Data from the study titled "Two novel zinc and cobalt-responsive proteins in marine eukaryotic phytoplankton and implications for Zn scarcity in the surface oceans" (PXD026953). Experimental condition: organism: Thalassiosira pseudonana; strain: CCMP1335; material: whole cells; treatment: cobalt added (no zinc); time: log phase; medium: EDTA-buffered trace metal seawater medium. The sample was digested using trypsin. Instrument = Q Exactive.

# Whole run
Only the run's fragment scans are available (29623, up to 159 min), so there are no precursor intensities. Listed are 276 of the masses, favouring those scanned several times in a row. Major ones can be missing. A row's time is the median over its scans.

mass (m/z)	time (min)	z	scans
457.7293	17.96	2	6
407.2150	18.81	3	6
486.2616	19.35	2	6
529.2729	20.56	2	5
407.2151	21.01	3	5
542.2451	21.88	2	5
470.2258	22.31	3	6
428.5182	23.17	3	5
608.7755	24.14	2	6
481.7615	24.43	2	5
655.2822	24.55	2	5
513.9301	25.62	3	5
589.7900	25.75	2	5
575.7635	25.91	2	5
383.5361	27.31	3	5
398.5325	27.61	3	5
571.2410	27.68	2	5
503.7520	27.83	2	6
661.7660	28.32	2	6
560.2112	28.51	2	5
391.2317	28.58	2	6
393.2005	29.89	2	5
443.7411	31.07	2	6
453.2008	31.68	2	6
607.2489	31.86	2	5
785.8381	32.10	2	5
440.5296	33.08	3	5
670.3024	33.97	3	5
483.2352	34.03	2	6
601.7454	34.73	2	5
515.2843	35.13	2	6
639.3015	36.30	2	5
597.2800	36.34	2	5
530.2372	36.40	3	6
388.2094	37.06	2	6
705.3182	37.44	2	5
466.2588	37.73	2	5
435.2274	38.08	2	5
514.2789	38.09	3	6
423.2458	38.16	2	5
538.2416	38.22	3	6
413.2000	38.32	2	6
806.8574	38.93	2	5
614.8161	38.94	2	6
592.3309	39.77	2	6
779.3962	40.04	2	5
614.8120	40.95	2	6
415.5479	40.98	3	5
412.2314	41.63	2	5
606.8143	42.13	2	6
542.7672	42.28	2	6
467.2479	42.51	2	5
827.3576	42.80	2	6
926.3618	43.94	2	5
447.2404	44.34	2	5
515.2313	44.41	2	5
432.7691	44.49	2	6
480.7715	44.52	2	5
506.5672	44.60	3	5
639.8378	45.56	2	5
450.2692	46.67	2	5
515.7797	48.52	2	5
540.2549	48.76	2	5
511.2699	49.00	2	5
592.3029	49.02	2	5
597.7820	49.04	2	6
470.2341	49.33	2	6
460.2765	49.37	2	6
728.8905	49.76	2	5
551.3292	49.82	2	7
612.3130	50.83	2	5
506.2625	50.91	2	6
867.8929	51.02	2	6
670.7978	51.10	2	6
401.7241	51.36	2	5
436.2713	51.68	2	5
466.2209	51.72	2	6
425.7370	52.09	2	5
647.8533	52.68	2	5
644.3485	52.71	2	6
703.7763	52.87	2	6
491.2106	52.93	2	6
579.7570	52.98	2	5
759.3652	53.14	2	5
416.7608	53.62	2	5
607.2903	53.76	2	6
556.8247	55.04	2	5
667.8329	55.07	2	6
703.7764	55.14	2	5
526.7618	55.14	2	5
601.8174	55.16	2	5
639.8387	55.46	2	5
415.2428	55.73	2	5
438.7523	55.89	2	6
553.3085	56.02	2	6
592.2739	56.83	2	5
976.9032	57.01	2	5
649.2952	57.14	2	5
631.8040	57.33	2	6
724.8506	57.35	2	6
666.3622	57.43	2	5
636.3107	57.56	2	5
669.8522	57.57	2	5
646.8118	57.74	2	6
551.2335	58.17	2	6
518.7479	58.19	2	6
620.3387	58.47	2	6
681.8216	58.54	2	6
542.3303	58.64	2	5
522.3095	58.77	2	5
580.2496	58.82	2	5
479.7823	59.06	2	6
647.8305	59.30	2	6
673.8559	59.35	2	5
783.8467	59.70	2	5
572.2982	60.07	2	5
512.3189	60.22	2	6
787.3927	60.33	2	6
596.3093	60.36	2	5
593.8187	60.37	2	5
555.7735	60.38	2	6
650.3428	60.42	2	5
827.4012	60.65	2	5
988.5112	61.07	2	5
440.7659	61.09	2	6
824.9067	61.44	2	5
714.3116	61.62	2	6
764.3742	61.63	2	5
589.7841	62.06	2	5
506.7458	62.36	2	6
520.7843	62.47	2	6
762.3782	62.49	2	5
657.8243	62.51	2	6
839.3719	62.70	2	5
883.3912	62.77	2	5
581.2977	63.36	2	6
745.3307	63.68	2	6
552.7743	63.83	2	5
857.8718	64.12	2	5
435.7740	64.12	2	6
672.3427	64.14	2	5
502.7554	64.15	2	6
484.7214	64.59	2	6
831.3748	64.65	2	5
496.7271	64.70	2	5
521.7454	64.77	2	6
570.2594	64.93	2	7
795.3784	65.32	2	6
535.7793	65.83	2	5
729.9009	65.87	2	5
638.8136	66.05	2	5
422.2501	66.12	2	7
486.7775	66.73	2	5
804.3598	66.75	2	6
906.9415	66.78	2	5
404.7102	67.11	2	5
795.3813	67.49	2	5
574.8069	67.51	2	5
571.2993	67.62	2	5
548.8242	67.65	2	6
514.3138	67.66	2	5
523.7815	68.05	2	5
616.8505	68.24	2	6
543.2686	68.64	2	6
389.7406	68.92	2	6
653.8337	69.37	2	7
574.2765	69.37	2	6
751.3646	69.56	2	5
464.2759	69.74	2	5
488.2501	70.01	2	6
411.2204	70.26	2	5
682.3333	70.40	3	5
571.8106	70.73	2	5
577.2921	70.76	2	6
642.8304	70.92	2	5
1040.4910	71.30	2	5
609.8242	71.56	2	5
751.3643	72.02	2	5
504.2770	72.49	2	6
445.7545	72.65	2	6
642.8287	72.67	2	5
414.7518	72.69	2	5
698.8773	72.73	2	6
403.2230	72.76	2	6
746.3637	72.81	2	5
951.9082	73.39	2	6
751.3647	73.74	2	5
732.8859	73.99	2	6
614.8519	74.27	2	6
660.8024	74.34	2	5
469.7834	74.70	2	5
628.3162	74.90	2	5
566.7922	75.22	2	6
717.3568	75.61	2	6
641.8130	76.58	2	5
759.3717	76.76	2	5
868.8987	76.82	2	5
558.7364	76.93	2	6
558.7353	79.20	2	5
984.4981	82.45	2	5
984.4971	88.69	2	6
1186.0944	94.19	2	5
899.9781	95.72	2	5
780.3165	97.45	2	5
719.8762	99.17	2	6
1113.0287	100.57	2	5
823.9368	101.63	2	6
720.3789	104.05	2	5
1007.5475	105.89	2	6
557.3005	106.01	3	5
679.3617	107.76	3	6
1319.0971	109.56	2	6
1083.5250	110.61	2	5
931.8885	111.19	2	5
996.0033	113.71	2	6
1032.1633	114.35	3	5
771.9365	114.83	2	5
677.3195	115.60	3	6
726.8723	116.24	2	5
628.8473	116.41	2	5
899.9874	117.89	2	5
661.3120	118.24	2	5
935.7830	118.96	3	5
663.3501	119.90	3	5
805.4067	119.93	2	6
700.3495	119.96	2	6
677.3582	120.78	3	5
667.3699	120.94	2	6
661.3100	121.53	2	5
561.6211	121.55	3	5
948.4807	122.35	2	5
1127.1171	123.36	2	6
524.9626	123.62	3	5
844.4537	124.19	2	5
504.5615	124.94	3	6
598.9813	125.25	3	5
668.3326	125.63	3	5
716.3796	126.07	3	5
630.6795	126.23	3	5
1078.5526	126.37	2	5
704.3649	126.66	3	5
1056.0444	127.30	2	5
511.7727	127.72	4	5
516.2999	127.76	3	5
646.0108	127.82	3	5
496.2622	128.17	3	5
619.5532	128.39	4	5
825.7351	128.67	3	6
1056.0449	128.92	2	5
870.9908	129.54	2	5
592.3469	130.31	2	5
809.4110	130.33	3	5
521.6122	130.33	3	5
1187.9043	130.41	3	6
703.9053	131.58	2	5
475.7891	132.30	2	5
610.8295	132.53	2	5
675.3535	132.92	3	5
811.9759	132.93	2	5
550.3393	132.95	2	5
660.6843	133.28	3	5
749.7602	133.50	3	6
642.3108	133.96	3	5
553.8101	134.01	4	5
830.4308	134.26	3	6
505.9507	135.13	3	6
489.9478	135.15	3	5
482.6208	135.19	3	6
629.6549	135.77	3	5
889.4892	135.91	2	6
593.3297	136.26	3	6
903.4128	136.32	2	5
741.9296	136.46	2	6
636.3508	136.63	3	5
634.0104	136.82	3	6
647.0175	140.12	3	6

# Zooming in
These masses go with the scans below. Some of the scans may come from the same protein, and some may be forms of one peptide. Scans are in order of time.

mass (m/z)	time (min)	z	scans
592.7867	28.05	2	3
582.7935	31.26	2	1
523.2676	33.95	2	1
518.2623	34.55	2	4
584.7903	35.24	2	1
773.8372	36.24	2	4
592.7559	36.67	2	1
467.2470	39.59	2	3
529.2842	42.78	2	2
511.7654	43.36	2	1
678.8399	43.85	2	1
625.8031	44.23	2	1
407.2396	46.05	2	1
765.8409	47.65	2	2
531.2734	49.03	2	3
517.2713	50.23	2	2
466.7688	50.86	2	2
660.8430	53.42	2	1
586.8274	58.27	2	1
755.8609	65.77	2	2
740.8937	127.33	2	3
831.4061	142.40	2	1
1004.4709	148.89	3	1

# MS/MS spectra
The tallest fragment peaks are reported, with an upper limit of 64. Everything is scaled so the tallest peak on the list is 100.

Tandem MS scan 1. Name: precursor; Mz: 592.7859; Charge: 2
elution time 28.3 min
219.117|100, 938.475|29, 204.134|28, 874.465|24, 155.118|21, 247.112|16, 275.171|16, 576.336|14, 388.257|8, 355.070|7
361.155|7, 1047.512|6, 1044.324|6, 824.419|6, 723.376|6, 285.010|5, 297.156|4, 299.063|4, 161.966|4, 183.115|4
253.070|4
Annotation:
y2 +GK: 204.134
y3 +A: 275.171
y4 +L: 388.257
y6 +ST: 576.336
y7 +M[Oxidation]: 723.376
y8 +T: 824.419
b2 +M[Oxidation]V: 247.112
b3 +N: 361.155
y9-CH4SO: 874.465
b2-CH4SO: 183.115
b3-CH4SO: 297.156
a2: 219.117
Hits: {"M[Oxidation]VNTM[Oxidation]STLAGK": "very high, 99%"}
Source protein: Small ribosomal subunit protein eS1 (RS3A, B8CET5, Thalassiosira pseudonana)

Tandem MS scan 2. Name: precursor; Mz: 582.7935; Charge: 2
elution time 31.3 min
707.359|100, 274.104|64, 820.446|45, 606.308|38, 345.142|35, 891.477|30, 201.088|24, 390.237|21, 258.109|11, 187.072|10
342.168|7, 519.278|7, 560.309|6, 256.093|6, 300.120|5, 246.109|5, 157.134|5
Annotation:
y4: 390.237
y5 +E: 519.278
y6 +S: 606.308
y7 +T: 707.359
y8 +L: 820.446
y9 +A: 891.477
b3 +SGE: 274.104
b4 +A: 345.142
b3-H2O: 256.093
a3: 246.109
int. GE: 187.072
int. EA: 201.088
int. GEA: 258.109
Hits: {"SGEALTSEGSVK": "very high, 99%"}
Source protein: 26S proteasome regulatory subunit (RPN9, B8BS38, Thalassiosira pseudonana)

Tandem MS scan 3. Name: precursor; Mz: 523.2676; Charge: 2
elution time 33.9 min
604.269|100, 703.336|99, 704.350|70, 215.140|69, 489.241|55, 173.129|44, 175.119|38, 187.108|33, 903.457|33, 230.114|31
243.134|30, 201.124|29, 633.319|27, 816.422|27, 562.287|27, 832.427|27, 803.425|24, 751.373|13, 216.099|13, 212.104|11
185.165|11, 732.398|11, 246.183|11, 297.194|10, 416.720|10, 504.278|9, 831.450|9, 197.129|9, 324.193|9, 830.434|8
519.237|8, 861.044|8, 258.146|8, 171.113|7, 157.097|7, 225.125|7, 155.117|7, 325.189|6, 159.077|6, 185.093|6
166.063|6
Annotation:
y1 +R: 175.119
y4 +ANE: 489.241
y5 +D: 604.269
y6 +V: 703.336
y7 +L: 816.422
y8 +S: 903.457
b3 +AAS: 230.114
b3-H2O: 212.104
b4-H2O: 325.189
int. AS: 159.077
int. SL-CO: 173.129
int. SL: 201.124
Hits: {"AASLVDANER": "very high, 99%"}
Source protein: Eukaryotic translation initiation factor 3 subunit 8 (THAPSDRAFT_28441, B8C3Y2, Thalassiosira pseudonana)

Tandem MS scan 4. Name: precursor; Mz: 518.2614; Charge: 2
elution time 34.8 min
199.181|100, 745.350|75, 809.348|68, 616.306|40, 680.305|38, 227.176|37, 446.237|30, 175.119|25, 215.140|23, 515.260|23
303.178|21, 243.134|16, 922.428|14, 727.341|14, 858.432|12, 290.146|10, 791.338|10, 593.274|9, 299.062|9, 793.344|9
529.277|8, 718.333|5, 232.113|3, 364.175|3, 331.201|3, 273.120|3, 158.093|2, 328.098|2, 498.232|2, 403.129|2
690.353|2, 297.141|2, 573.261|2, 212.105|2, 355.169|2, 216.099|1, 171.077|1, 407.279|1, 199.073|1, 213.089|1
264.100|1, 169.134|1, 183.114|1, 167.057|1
Annotation:
y1 +R: 175.119
y2 +D: 290.146
y4 +GV: 446.237
y5 +M[Oxidation]: 593.274
y5²⁺: 297.141
y6 +S: 680.305
y7 +E: 809.348
y8 +L: 922.428
b2 +LL: 227.176
y1-NH3: 158.093
y2-NH3: 273.120
y5-CH4SO: 529.277
y6-CH4SO: 616.306
y7-CH4SO: 745.350
y7-H2O: 791.338
y8-CH4SO: 858.432
a2: 199.181
int. LE-CO: 215.140
int. LE: 243.134
Hits: {"LLESM[Oxidation]GVDR": "very high, 99%"}
Source protein: ribose-phosphate diphosphokinase (PRS1, B8BTT5, Thalassiosira pseudonana)

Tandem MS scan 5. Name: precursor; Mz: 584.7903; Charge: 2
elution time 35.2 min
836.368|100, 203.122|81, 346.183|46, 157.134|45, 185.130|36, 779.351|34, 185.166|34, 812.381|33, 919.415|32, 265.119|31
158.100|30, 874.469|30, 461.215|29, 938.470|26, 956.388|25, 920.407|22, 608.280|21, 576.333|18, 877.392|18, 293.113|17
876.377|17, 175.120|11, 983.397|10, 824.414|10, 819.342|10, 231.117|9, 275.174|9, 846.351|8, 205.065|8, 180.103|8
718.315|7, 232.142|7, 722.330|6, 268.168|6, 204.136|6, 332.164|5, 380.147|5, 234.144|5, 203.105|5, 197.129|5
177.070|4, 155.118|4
Compared with scan 1, this peptide measures about 15.99 Da lighter. The peaks in common include that scan's y2, y3, y6 and y8. Moved by the same mass: that scan's b2 to 231.117.
Annotation:
y2 +GK: 204.136
y3 +A: 275.174
y6 +STL: 576.333
y8 +TM[Oxidation]: 824.414
y9 +N: 938.470
b2 +MV: 231.117
y9-CH4SO: 874.469
y9-NH3²⁺: 461.215
b8-NH3: 877.392
a2: 203.122
Hits: {"MVNTM[Oxidation]STLAGK": "very high, 98%"}
Source protein: Small ribosomal subunit protein eS1 (RS3A, B8CET5, Thalassiosira pseudonana)

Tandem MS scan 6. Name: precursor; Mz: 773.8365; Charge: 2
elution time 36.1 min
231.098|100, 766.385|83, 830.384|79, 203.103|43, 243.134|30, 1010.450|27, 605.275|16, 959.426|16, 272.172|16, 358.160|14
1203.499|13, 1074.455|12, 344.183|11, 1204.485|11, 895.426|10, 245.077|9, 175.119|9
Annotation:
y1 +R: 175.119
y5: 605.275
y7 +PQ: 830.384
y8 +E: 959.426
y9 +D: 1074.455
y10 +E: 1203.499
b2 +TE: 231.098
b3 +I: 344.183
y6-H2O²⁺: 358.160
y7-CH4SO: 766.385
y8-CH4SO: 895.426
y9-CH4SO: 1010.450
a2: 203.103
int. EI: 243.134
int. ED: 245.077
Hits: {"TEIEDEPQGPM[Oxidation]ER": "very high, 99%"}
Source protein: Uncharacterized protein (THAPSDRAFT_2705, B8BV44, Thalassiosira pseudonana)

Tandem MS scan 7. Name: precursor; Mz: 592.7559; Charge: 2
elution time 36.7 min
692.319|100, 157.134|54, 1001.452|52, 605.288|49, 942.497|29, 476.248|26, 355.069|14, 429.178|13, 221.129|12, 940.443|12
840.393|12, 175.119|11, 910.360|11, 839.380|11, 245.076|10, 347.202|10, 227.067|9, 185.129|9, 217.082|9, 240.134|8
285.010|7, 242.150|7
Annotation:
y1 +R: 175.119
y3 +AT: 347.202
y4 +E: 476.248
y5 +E: 605.288
y6 +S: 692.319
y7 +F: 839.380
y8 +T: 940.443
b2 +ED: 245.076
b2-H2O: 227.067
a2: 217.082
Hits: {"EDTFSEEATR": "very high, 99%"}
Source protein: non-specific serine/threonine protein kinase (THAPSDRAFT_35135, B8C613, Thalassiosira pseudonana)

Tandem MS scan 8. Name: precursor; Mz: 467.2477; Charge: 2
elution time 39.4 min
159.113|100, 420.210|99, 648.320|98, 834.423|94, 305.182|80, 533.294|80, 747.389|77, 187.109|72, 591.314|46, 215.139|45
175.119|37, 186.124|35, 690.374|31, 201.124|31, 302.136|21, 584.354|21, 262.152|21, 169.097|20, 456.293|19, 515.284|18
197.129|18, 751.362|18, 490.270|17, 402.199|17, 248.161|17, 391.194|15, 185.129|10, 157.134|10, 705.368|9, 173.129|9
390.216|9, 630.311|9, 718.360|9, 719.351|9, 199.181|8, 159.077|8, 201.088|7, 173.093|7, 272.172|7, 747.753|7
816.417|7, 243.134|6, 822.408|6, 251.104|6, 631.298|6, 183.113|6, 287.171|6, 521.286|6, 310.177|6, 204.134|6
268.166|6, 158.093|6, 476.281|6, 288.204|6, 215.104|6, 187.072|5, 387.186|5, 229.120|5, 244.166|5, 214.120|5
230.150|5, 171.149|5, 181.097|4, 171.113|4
Annotation:
y2 +TK: 248.161
y3 +G: 305.182
y4 +D: 420.210
y5 +I: 533.294
y6 +D: 648.320
y7 +V: 747.389
y8 +S: 834.423
b2 +VS: 187.109
y2-H2O: 230.150
y3-H2O: 287.171
y4-H2O: 402.199
y5-H2O: 515.284
y6-H2O: 630.311
y6-NH3: 631.298
y8-H2O: 816.417
b2-H2O: 169.097
b3-H2O: 268.166
a2: 159.113
int. GT: 159.077
int. DI-CO: 201.124
int. VD: 215.104
int. DI: 229.120
int. SVD: 302.136
int. IDGT: 387.186
Hits: {"VSVDIDGTK": "very high, 99%"}
Source protein: Chitin-binding type-3 domain-containing protein (THAPSDRAFT_bd1882, B8LEN2, Thalassiosira pseudonana)

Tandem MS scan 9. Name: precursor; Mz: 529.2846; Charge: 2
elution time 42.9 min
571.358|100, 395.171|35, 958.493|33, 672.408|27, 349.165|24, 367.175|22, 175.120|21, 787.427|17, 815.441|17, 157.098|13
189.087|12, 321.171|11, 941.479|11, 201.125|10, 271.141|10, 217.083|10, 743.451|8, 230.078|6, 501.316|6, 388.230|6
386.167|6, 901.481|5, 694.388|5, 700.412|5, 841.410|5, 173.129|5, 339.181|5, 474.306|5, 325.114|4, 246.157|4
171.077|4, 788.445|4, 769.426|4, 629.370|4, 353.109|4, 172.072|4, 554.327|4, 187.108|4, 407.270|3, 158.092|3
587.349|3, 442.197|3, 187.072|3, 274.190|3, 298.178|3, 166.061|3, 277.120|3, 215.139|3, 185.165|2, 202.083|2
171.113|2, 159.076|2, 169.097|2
Annotation:
y1 +R: 175.120
y2 +V: 274.190
y4 +SL: 474.306
y5 +P: 571.358
y6 +T: 672.408
y7 +D: 787.427
y8 +N: 901.481
y9 +G: 958.493
b2 +VG: 157.098
b3 +N: 271.141
b4 +D: 386.167
y1-NH3: 158.092
y5-NH3: 554.327
y7-H2O: 769.426
y9-NH3: 941.479
int. GN: 172.072
int. SL-CO: 173.129
int. DT-CO: 189.087
int. SL: 201.125
int. ND-CO: 202.083
int. DT: 217.083
int. ND: 230.078
int. PSL: 298.178
Hits: {"VGNDTPSLVR": "very high, 99%"}
Source protein: 26S proteasome regulatory subunit rpn5 (RPN5, B5YLI9, Thalassiosira pseudonana)

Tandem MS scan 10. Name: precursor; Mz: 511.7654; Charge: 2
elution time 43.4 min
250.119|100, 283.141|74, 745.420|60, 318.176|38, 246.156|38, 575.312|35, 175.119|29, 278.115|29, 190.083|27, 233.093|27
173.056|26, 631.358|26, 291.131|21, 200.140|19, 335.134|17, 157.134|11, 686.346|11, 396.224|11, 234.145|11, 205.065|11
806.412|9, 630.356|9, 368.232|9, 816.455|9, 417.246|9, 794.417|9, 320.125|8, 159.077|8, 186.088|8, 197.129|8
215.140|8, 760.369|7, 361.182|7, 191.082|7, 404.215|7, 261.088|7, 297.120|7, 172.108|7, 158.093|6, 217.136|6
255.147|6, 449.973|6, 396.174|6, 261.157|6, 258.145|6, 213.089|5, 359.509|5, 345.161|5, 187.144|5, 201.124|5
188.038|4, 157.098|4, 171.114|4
Annotation:
y2 +NK: 261.157
y3 +G: 318.176
y4 +V: 417.246
y6 +SA: 575.312
y8 +GI: 745.420
b2 +NY: 278.115
b3 +G: 335.134
b2-NH3: 261.088
a2: 250.119
int. GIS: 258.145
Hits: {"NYGISAVGNK": "high, 90%"}
Source protein: Glycosyl transferase CAP10 domain-containing protein (THAPSDRAFT_bd1841, B8LEE2, Thalassiosira pseudonana)

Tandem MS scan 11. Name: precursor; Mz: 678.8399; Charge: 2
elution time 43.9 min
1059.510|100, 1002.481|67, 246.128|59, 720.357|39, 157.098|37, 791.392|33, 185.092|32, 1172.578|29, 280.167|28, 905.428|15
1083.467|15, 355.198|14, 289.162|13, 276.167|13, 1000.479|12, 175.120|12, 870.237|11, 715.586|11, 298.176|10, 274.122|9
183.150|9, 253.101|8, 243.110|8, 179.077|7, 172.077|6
Annotation:
y1 +R: 175.120
y2 +T: 276.167
y6: 720.357
y7 +A: 791.392
y8 +N: 905.428
y9 +P: 1002.481
y10 +G: 1059.510
y11 +L: 1172.578
b2 +SP: 185.092
b3 +L: 298.176
b4 +G: 355.198
b3-H2O: 280.167
a2: 157.098
Hits: {"SPLGPNASVEETR": "very high, 99%"}
Source protein: Plastid division protein FtsZ (THAPSDRAFT_11506, B8CEQ7, Thalassiosira pseudonana)

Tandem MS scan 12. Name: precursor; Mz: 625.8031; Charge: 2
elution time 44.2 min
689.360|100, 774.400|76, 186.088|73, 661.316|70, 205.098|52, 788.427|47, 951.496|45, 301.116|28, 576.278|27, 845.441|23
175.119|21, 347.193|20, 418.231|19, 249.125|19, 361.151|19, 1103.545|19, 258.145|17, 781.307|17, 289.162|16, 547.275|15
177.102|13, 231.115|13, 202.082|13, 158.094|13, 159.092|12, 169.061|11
Annotation:
y3 +AEK: 347.193
y4 +A: 418.231
y5 +E: 547.275
y6 +N: 661.316
y7 +I: 774.400
y8 +A: 845.441
y11 +GSN: 1103.545
b2 +FG: 205.098
y2-H2O: 258.145
a2: 177.102
int. NA-CO: 158.094
int. NA: 186.088
int. SN: 202.082
Hits: {"FGSNAINEAAEK": "very high, 99%"}
Source protein: NADP-dependent oxidoreductase domain-containing protein (THAPSDRAFT_21939, B8BYV1, Thalassiosira pseudonana)

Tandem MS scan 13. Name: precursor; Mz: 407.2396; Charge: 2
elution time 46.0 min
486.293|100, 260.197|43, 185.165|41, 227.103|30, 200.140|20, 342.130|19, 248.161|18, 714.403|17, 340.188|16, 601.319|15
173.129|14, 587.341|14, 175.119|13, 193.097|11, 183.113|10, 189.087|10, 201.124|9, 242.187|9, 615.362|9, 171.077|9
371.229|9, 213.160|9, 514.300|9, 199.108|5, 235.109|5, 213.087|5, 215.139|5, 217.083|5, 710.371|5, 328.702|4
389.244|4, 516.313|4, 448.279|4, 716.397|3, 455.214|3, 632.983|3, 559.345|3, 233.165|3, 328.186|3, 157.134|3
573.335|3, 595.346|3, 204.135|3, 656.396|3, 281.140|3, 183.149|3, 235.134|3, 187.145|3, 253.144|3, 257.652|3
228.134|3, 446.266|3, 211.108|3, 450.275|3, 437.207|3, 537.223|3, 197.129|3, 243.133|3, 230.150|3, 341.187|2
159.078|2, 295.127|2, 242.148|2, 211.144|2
Annotation:
y2 +LK: 260.197
y3 +E: 389.244
y4 +P: 486.293
y5 +D: 601.319
y6 +L: 714.403
b2 +VL: 213.160
b3 +D: 328.186
y2-H2O: 242.187
y3-H2O: 371.229
y4-NH3²⁺: 235.134
a2: 185.165
int. PE-CO: 199.108
int. DP: 213.087
int. EL-CO: 215.139
int. PE: 227.103
int. EL: 243.133
int. PEL: 340.188
int. DPE: 342.130
int. LDPE: 455.214
Hits: {"VLDPELK": "very high, 98%"}
Source protein: Phosphoglycerate kinase (PGK5, B8LCF8, Thalassiosira pseudonana)

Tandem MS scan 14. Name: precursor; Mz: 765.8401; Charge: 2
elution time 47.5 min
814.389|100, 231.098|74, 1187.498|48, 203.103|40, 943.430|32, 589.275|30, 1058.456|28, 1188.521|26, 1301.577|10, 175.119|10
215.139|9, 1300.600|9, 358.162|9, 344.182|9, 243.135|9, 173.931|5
Against scan 6, the neutral mass is about 15.99 Da lighter. Recurring here: that scan's b2, b3 and y1. Shifted by that mass: scan 6's y5 to 589.275, y7 to 814.389, y8 to 943.430, y9 to 1058.456, y10 to 1187.498.
Annotation:
y1 +R: 175.119
y5: 589.275
y7 +PQ: 814.389
y8 +E: 943.430
y9 +D: 1058.456
y10 +E: 1187.498
b2 +TE: 231.098
b3 +I: 344.182
a2: 203.103
int. EI-CO: 215.139
int. EI: 243.135
int. IED: 358.162
Hits: {"TEIEDEPQGPMER": "very high, 99%"}
Source protein: Uncharacterized protein (THAPSDRAFT_2705, B8BV44, Thalassiosira pseudonana)

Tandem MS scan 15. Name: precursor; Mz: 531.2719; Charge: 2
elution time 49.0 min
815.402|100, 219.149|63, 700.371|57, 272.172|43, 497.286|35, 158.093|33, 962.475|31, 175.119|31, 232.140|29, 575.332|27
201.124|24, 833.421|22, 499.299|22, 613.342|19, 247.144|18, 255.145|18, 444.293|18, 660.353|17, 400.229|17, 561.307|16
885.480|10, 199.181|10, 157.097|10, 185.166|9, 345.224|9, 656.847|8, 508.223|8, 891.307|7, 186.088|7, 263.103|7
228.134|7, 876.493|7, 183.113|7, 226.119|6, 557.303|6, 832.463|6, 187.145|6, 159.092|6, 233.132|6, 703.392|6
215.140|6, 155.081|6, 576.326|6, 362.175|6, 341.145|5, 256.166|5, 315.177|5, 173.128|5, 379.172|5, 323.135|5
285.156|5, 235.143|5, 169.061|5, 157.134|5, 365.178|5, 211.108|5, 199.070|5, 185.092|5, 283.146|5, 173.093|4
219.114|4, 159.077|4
Annotation:
y1 +R: 175.119
y2 +P: 272.172
y5 +GGI: 499.299
y6 +N: 613.342
y7 +S: 700.371
y8 +D: 815.402
y9 +F: 962.475
b2 +VF: 247.144
b3 +D: 362.175
y1-NH3: 158.093
y2-NH3: 255.145
a2: 219.149
int. GGI: 228.134
int. FD: 263.103
Hits: {"VFDSNGGIPR": "very high, 99%"}
Source protein: Eukaryotic translation initiation factor 3 subunit 8 (THAPSDRAFT_28441, B8C3Y2, Thalassiosira pseudonana)

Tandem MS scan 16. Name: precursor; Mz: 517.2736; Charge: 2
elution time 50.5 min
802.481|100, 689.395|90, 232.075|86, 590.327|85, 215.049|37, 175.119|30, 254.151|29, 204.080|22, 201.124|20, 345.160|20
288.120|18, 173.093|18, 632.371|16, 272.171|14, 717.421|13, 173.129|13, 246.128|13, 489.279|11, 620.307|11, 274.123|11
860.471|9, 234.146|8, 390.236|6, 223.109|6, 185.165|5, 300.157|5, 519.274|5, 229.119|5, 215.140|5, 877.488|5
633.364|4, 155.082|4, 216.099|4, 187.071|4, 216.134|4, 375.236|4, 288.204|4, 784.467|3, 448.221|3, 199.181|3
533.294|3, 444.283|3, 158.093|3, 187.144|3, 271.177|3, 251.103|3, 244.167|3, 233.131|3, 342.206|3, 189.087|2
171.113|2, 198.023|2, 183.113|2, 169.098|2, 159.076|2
Annotation:
y1 +R: 175.119
y2 +L: 288.204
y3 +S: 375.236
y4 +N: 489.279
y5 +T: 590.327
y6 +V: 689.395
y7 +L: 802.481
b2 +AC[Carbamidomethyl]: 232.075
b3 +L: 345.160
y1-NH3: 158.093
y2-NH3: 271.177
y7-H2O: 784.467
a2: 204.080
int. VT-CO: 173.129
int. VT-H2O: 183.113
int. VT: 201.124
int. TN: 216.099
int. C[Carbamidomethyl]L-CO: 246.128
int. C[Carbamidomethyl]L: 274.123
Hits: {"AC[Carbamidomethyl]LVTNSLR": "very high, 99%"}
Source protein: CobW C-terminal domain-containing protein (THAPSDRAFT_3054, B8BW41, Thalassiosira pseudonana)

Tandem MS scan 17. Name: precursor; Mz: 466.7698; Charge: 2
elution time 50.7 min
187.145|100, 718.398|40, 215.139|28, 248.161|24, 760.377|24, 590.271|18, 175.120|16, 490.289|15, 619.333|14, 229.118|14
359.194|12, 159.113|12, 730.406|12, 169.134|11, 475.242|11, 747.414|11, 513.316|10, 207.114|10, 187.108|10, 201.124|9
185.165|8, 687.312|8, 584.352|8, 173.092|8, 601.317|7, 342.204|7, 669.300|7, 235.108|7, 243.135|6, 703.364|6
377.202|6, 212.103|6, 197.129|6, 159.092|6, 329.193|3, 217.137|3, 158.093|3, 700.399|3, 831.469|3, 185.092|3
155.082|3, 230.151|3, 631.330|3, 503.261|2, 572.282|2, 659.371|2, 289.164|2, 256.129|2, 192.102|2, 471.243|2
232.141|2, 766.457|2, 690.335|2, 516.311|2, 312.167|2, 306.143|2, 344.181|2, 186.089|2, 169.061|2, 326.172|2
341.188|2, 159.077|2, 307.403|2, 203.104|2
Annotation:
y2 +TK: 248.161
y3 +E: 377.202
y4 +I: 490.289
y5 +E: 619.333
y6 +V: 718.398
y7 +L: 831.469
b2 +TL: 215.139
y2-H2O: 230.151
y3-H2O: 359.194
y5-H2O: 601.317
y6-H2O: 700.399
b2-H2O: 197.129
a2: 187.145
int. VE-CO: 201.124
int. VE: 229.118
int. EI: 243.135
int. IET-H2O: 326.172
int. LVE: 342.204
int. IET: 344.181
int. VEIE: 471.243
Hits: {"TLVEIETK": "very high, 99%"}
Source protein: CobW C-terminal domain-containing protein (THAPSDRAFT_3054, B8BW41, Thalassiosira pseudonana)

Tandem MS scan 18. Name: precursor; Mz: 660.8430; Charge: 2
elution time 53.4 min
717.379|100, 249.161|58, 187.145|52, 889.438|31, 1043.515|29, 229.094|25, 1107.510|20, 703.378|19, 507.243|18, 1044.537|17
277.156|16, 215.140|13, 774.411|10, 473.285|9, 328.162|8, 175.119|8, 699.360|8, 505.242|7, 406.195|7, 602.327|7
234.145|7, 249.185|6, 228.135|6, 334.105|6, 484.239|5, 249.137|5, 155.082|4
Annotation:
y2 +SK: 234.145
y4 +GD: 406.195
y5 +T: 507.243
y7 +PL: 717.379
y10 +NNV: 1044.537
b2 +YI: 277.156
b4 +NN: 505.242
a2: 249.161
int. LT-CO: 187.145
int. LT: 215.140
int. IN: 228.135
int. NN: 229.094
int. NNV: 328.162
int. PLTGD: 484.239
Hits: {"YINNVPLTGDSK": "very high, 99%"}
Source protein: ABC transporter (THAPSDRAFT_261690, B8BX45, Thalassiosira pseudonana)

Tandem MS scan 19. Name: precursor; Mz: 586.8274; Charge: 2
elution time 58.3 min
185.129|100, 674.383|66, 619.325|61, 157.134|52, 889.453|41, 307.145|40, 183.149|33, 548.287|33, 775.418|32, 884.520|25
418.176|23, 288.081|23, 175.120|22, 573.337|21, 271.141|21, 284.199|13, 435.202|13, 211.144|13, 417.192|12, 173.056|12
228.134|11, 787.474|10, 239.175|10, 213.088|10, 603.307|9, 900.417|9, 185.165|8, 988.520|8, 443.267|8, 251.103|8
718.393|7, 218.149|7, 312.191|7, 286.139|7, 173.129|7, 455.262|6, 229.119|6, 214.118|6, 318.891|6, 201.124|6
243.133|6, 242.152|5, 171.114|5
Annotation:
y2 +C[Carbamidomethyl]K: 307.145
y3 +Q: 435.202
y4 +L: 548.287
y5 +A: 619.325
y6 +V: 718.393
y7 +G: 775.418
y8 +N: 889.453
y9 +V: 988.520
b2 +IA: 185.129
b3 +V: 284.199
b5 +NG: 455.262
y3-H2O: 417.192
y3-NH3: 418.176
a2: 157.134
int. AV: 171.114
int. VN: 214.118
int. GVA: 228.134
int. LQ: 242.152
int. VNG: 271.141
Hits: {"IAVNGVALQC[Carbamidomethyl]K": "very high, 99%"}
Source protein: Chitin-binding type-3 domain-containing protein (THAPSDRAFT_bd1882, B8LEN2, Thalassiosira pseudonana)

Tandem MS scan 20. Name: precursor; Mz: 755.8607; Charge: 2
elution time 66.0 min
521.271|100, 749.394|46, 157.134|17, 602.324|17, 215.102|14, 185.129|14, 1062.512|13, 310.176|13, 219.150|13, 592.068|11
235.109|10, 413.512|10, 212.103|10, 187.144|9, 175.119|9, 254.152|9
Annotation:
y2 +YK: 310.176
y4 +PN: 521.271
y9: 1062.512
b2 +VD: 215.102
int. PN: 212.103
int. FS: 235.109
Hits: {"VDFSGQNLEPNYK": "high, 90%"}
Source protein: EF containing protein (THAPS_269232, B5YMR6, Thalassiosira pseudonana)

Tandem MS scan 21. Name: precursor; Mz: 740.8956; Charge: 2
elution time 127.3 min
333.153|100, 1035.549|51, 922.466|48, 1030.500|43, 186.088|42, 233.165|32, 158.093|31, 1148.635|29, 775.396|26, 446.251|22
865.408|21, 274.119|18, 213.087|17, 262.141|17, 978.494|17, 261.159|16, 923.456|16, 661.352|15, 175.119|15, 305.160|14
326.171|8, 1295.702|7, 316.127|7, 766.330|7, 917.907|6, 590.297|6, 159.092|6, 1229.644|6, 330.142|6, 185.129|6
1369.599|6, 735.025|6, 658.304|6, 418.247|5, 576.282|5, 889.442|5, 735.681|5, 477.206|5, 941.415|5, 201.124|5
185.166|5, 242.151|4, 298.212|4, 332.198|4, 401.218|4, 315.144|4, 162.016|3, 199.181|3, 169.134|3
Annotation:
y2 +DK: 262.141
y7: 661.352
y8 +N: 775.396
y9 +F: 922.466
y10 +L: 1035.549
y11 +I: 1148.635
y12 +F: 1295.702
b2 +NA: 186.088
b3 +F: 333.153
b3-H2O: 315.144
b3-NH3: 316.127
a2: 158.093
a3: 305.160
int. AI: 185.129
int. FI-CO: 233.165
int. GAI: 242.151
int. FI: 261.159
int. NSGA: 330.142
int. AFI: 332.198
Hits: {"NAFILFNSGAIADK": "very high, 99%"}
Source protein: Photosystem II Psb31 protein domain-containing protein (THAPSDRAFT_24769, B8CC14, Thalassiosira pseudonana)

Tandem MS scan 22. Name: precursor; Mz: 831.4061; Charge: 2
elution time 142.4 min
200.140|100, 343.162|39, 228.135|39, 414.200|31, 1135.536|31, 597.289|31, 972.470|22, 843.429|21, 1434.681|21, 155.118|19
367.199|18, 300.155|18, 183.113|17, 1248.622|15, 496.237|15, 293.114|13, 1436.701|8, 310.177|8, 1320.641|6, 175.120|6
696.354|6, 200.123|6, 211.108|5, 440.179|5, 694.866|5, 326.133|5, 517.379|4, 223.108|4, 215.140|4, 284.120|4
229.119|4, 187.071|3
Annotation:
y2 +YK: 310.177
y3 +G: 367.199
y4 +E: 496.237
y5 +T: 597.289
y6 +V: 696.354
y7 +F: 843.429
y8 +E: 972.470
y9 +Y: 1135.536
y10 +L: 1248.622
y12 +DA: 1434.681
b2 +NI: 228.135
b3 +D: 343.162
b4 +A: 414.200
b2-NH3: 211.108
b3-NH3: 326.133
a2: 200.140
int. DA: 187.071
int. ID: 229.119
int. YE: 293.114
int. IDA: 300.155
Hits: {"NIDALYEFVTEGYK": "very high, 99%"}
Source protein: Thioredoxin domain-containing protein (THAPSDRAFT_18503, B8C7E0, Thalassiosira pseudonana)

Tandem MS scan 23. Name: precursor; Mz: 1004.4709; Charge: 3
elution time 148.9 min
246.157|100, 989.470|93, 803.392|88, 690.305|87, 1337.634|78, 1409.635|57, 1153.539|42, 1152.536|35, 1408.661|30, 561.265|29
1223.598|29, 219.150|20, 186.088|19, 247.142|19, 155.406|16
Annotation:
y2 +AR: 246.157
y5 +AED: 561.265
y6 +E: 690.305
y7 +I: 803.392
y8 +W: 989.470
y9 +Y: 1152.536
y12 +AGQ: 1408.661
b2 +FV: 247.142
a2: 219.150
int. QG: 186.088
y9 iso1: 1153.539
Hits: {"FVFQGVGM[Oxidation]LFDGAFAAGQYWIEAEDAR": "high, 90%"}
Source protein: CobW C-terminal domain-containing protein (THAPSDRAFT_3054, B8BW41, Thalassiosira pseudonana)

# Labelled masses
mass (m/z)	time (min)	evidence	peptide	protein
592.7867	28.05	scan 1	M[Oxidation]VNTM[Oxidation]STLAGK	RS3A
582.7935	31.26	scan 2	SGEALTSEGSVK	RPN9
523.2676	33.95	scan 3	AASLVDANER	Eukaryotic translation initiation factor 3 subunit 8 (B8C3Y2)
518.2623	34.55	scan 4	LLESM[Oxidation]GVDR	PRS1
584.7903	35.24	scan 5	MVNTM[Oxidation]STLAGK	RS3A
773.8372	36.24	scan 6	TEIEDEPQGPM[Oxidation]ER	Uncharacterized protein (B8BV44)
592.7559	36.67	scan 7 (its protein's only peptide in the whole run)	EDTFSEEATR	non-specific serine/threonine protein kinase (B8C613) (rests on one peptide)
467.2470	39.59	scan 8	VSVDIDGTK	Chitin-binding type-3 domain-containing protein (B8LEN2)
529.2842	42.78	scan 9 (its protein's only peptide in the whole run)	VGNDTPSLVR	RPN5 (rests on one peptide)
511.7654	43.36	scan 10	NYGISAVGNK	Glycosyl transferase CAP10 domain-containing protein (B8LEE2)
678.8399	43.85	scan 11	SPLGPNASVEETR	Plastid division protein FtsZ (B8CEQ7)
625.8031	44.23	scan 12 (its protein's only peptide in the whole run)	FGSNAINEAAEK	NADP-dependent oxidoreductase domain-containing protein (B8BYV1) (rests on one peptide)
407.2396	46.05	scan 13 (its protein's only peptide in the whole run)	VLDPELK	PGK5 (rests on one peptide)
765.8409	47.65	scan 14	TEIEDEPQGPMER	Uncharacterized protein (B8BV44)
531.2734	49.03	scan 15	VFDSNGGIPR	Eukaryotic translation initiation factor 3 subunit 8 (B8C3Y2)
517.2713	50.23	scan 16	AC[Carbamidomethyl]LVTNSLR	CobW C-terminal domain-containing protein (B8BW41)
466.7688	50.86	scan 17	TLVEIETK	CobW C-terminal domain-containing protein (B8BW41)
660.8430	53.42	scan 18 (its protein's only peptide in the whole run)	YINNVPLTGDSK	ABC transporter (B8BX45) (rests on one peptide)
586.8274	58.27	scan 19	IAVNGVALQC[Carbamidomethyl]K	Chitin-binding type-3 domain-containing protein (B8LEN2)
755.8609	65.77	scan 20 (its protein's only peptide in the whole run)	VDFSGQNLEPNYK	EF containing protein (B5YMR6) (rests on one peptide)
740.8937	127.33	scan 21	NAFILFNSGAIADK	Photosystem II Psb31 protein domain-containing protein (B8CC14)
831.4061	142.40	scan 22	NIDALYEFVTEGYK	Thioredoxin domain-containing protein (B8C7E0)
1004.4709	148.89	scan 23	FVFQGVGM[Oxidation]LFDGAFAAGQYWIEAEDAR	CobW C-terminal domain-containing protein (B8BW41)

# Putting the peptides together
- Scans 3 and 15: 2 peptides of Eukaryotic translation initiation factor 3 subunit 8 (THAPSDRAFT_28441, B8C3Y2, Thalassiosira pseudonana). These scans cover residues 61-70 and 720-729 of its 735 residues.
- Scans 8 and 19: 2 peptides of Chitin-binding type-3 domain-containing protein (THAPSDRAFT_bd1882, B8LEN2, Thalassiosira pseudonana). These scans cover residues 222-232 and 299-307 of its 570 residues.
- Scans 16, 17 and 23: 3 peptides of CobW C-terminal domain-containing protein (THAPSDRAFT_3054, B8BW41, Thalassiosira pseudonana). These scans cover residues 172-179, 280-306 and 328-336 of its 391 residues.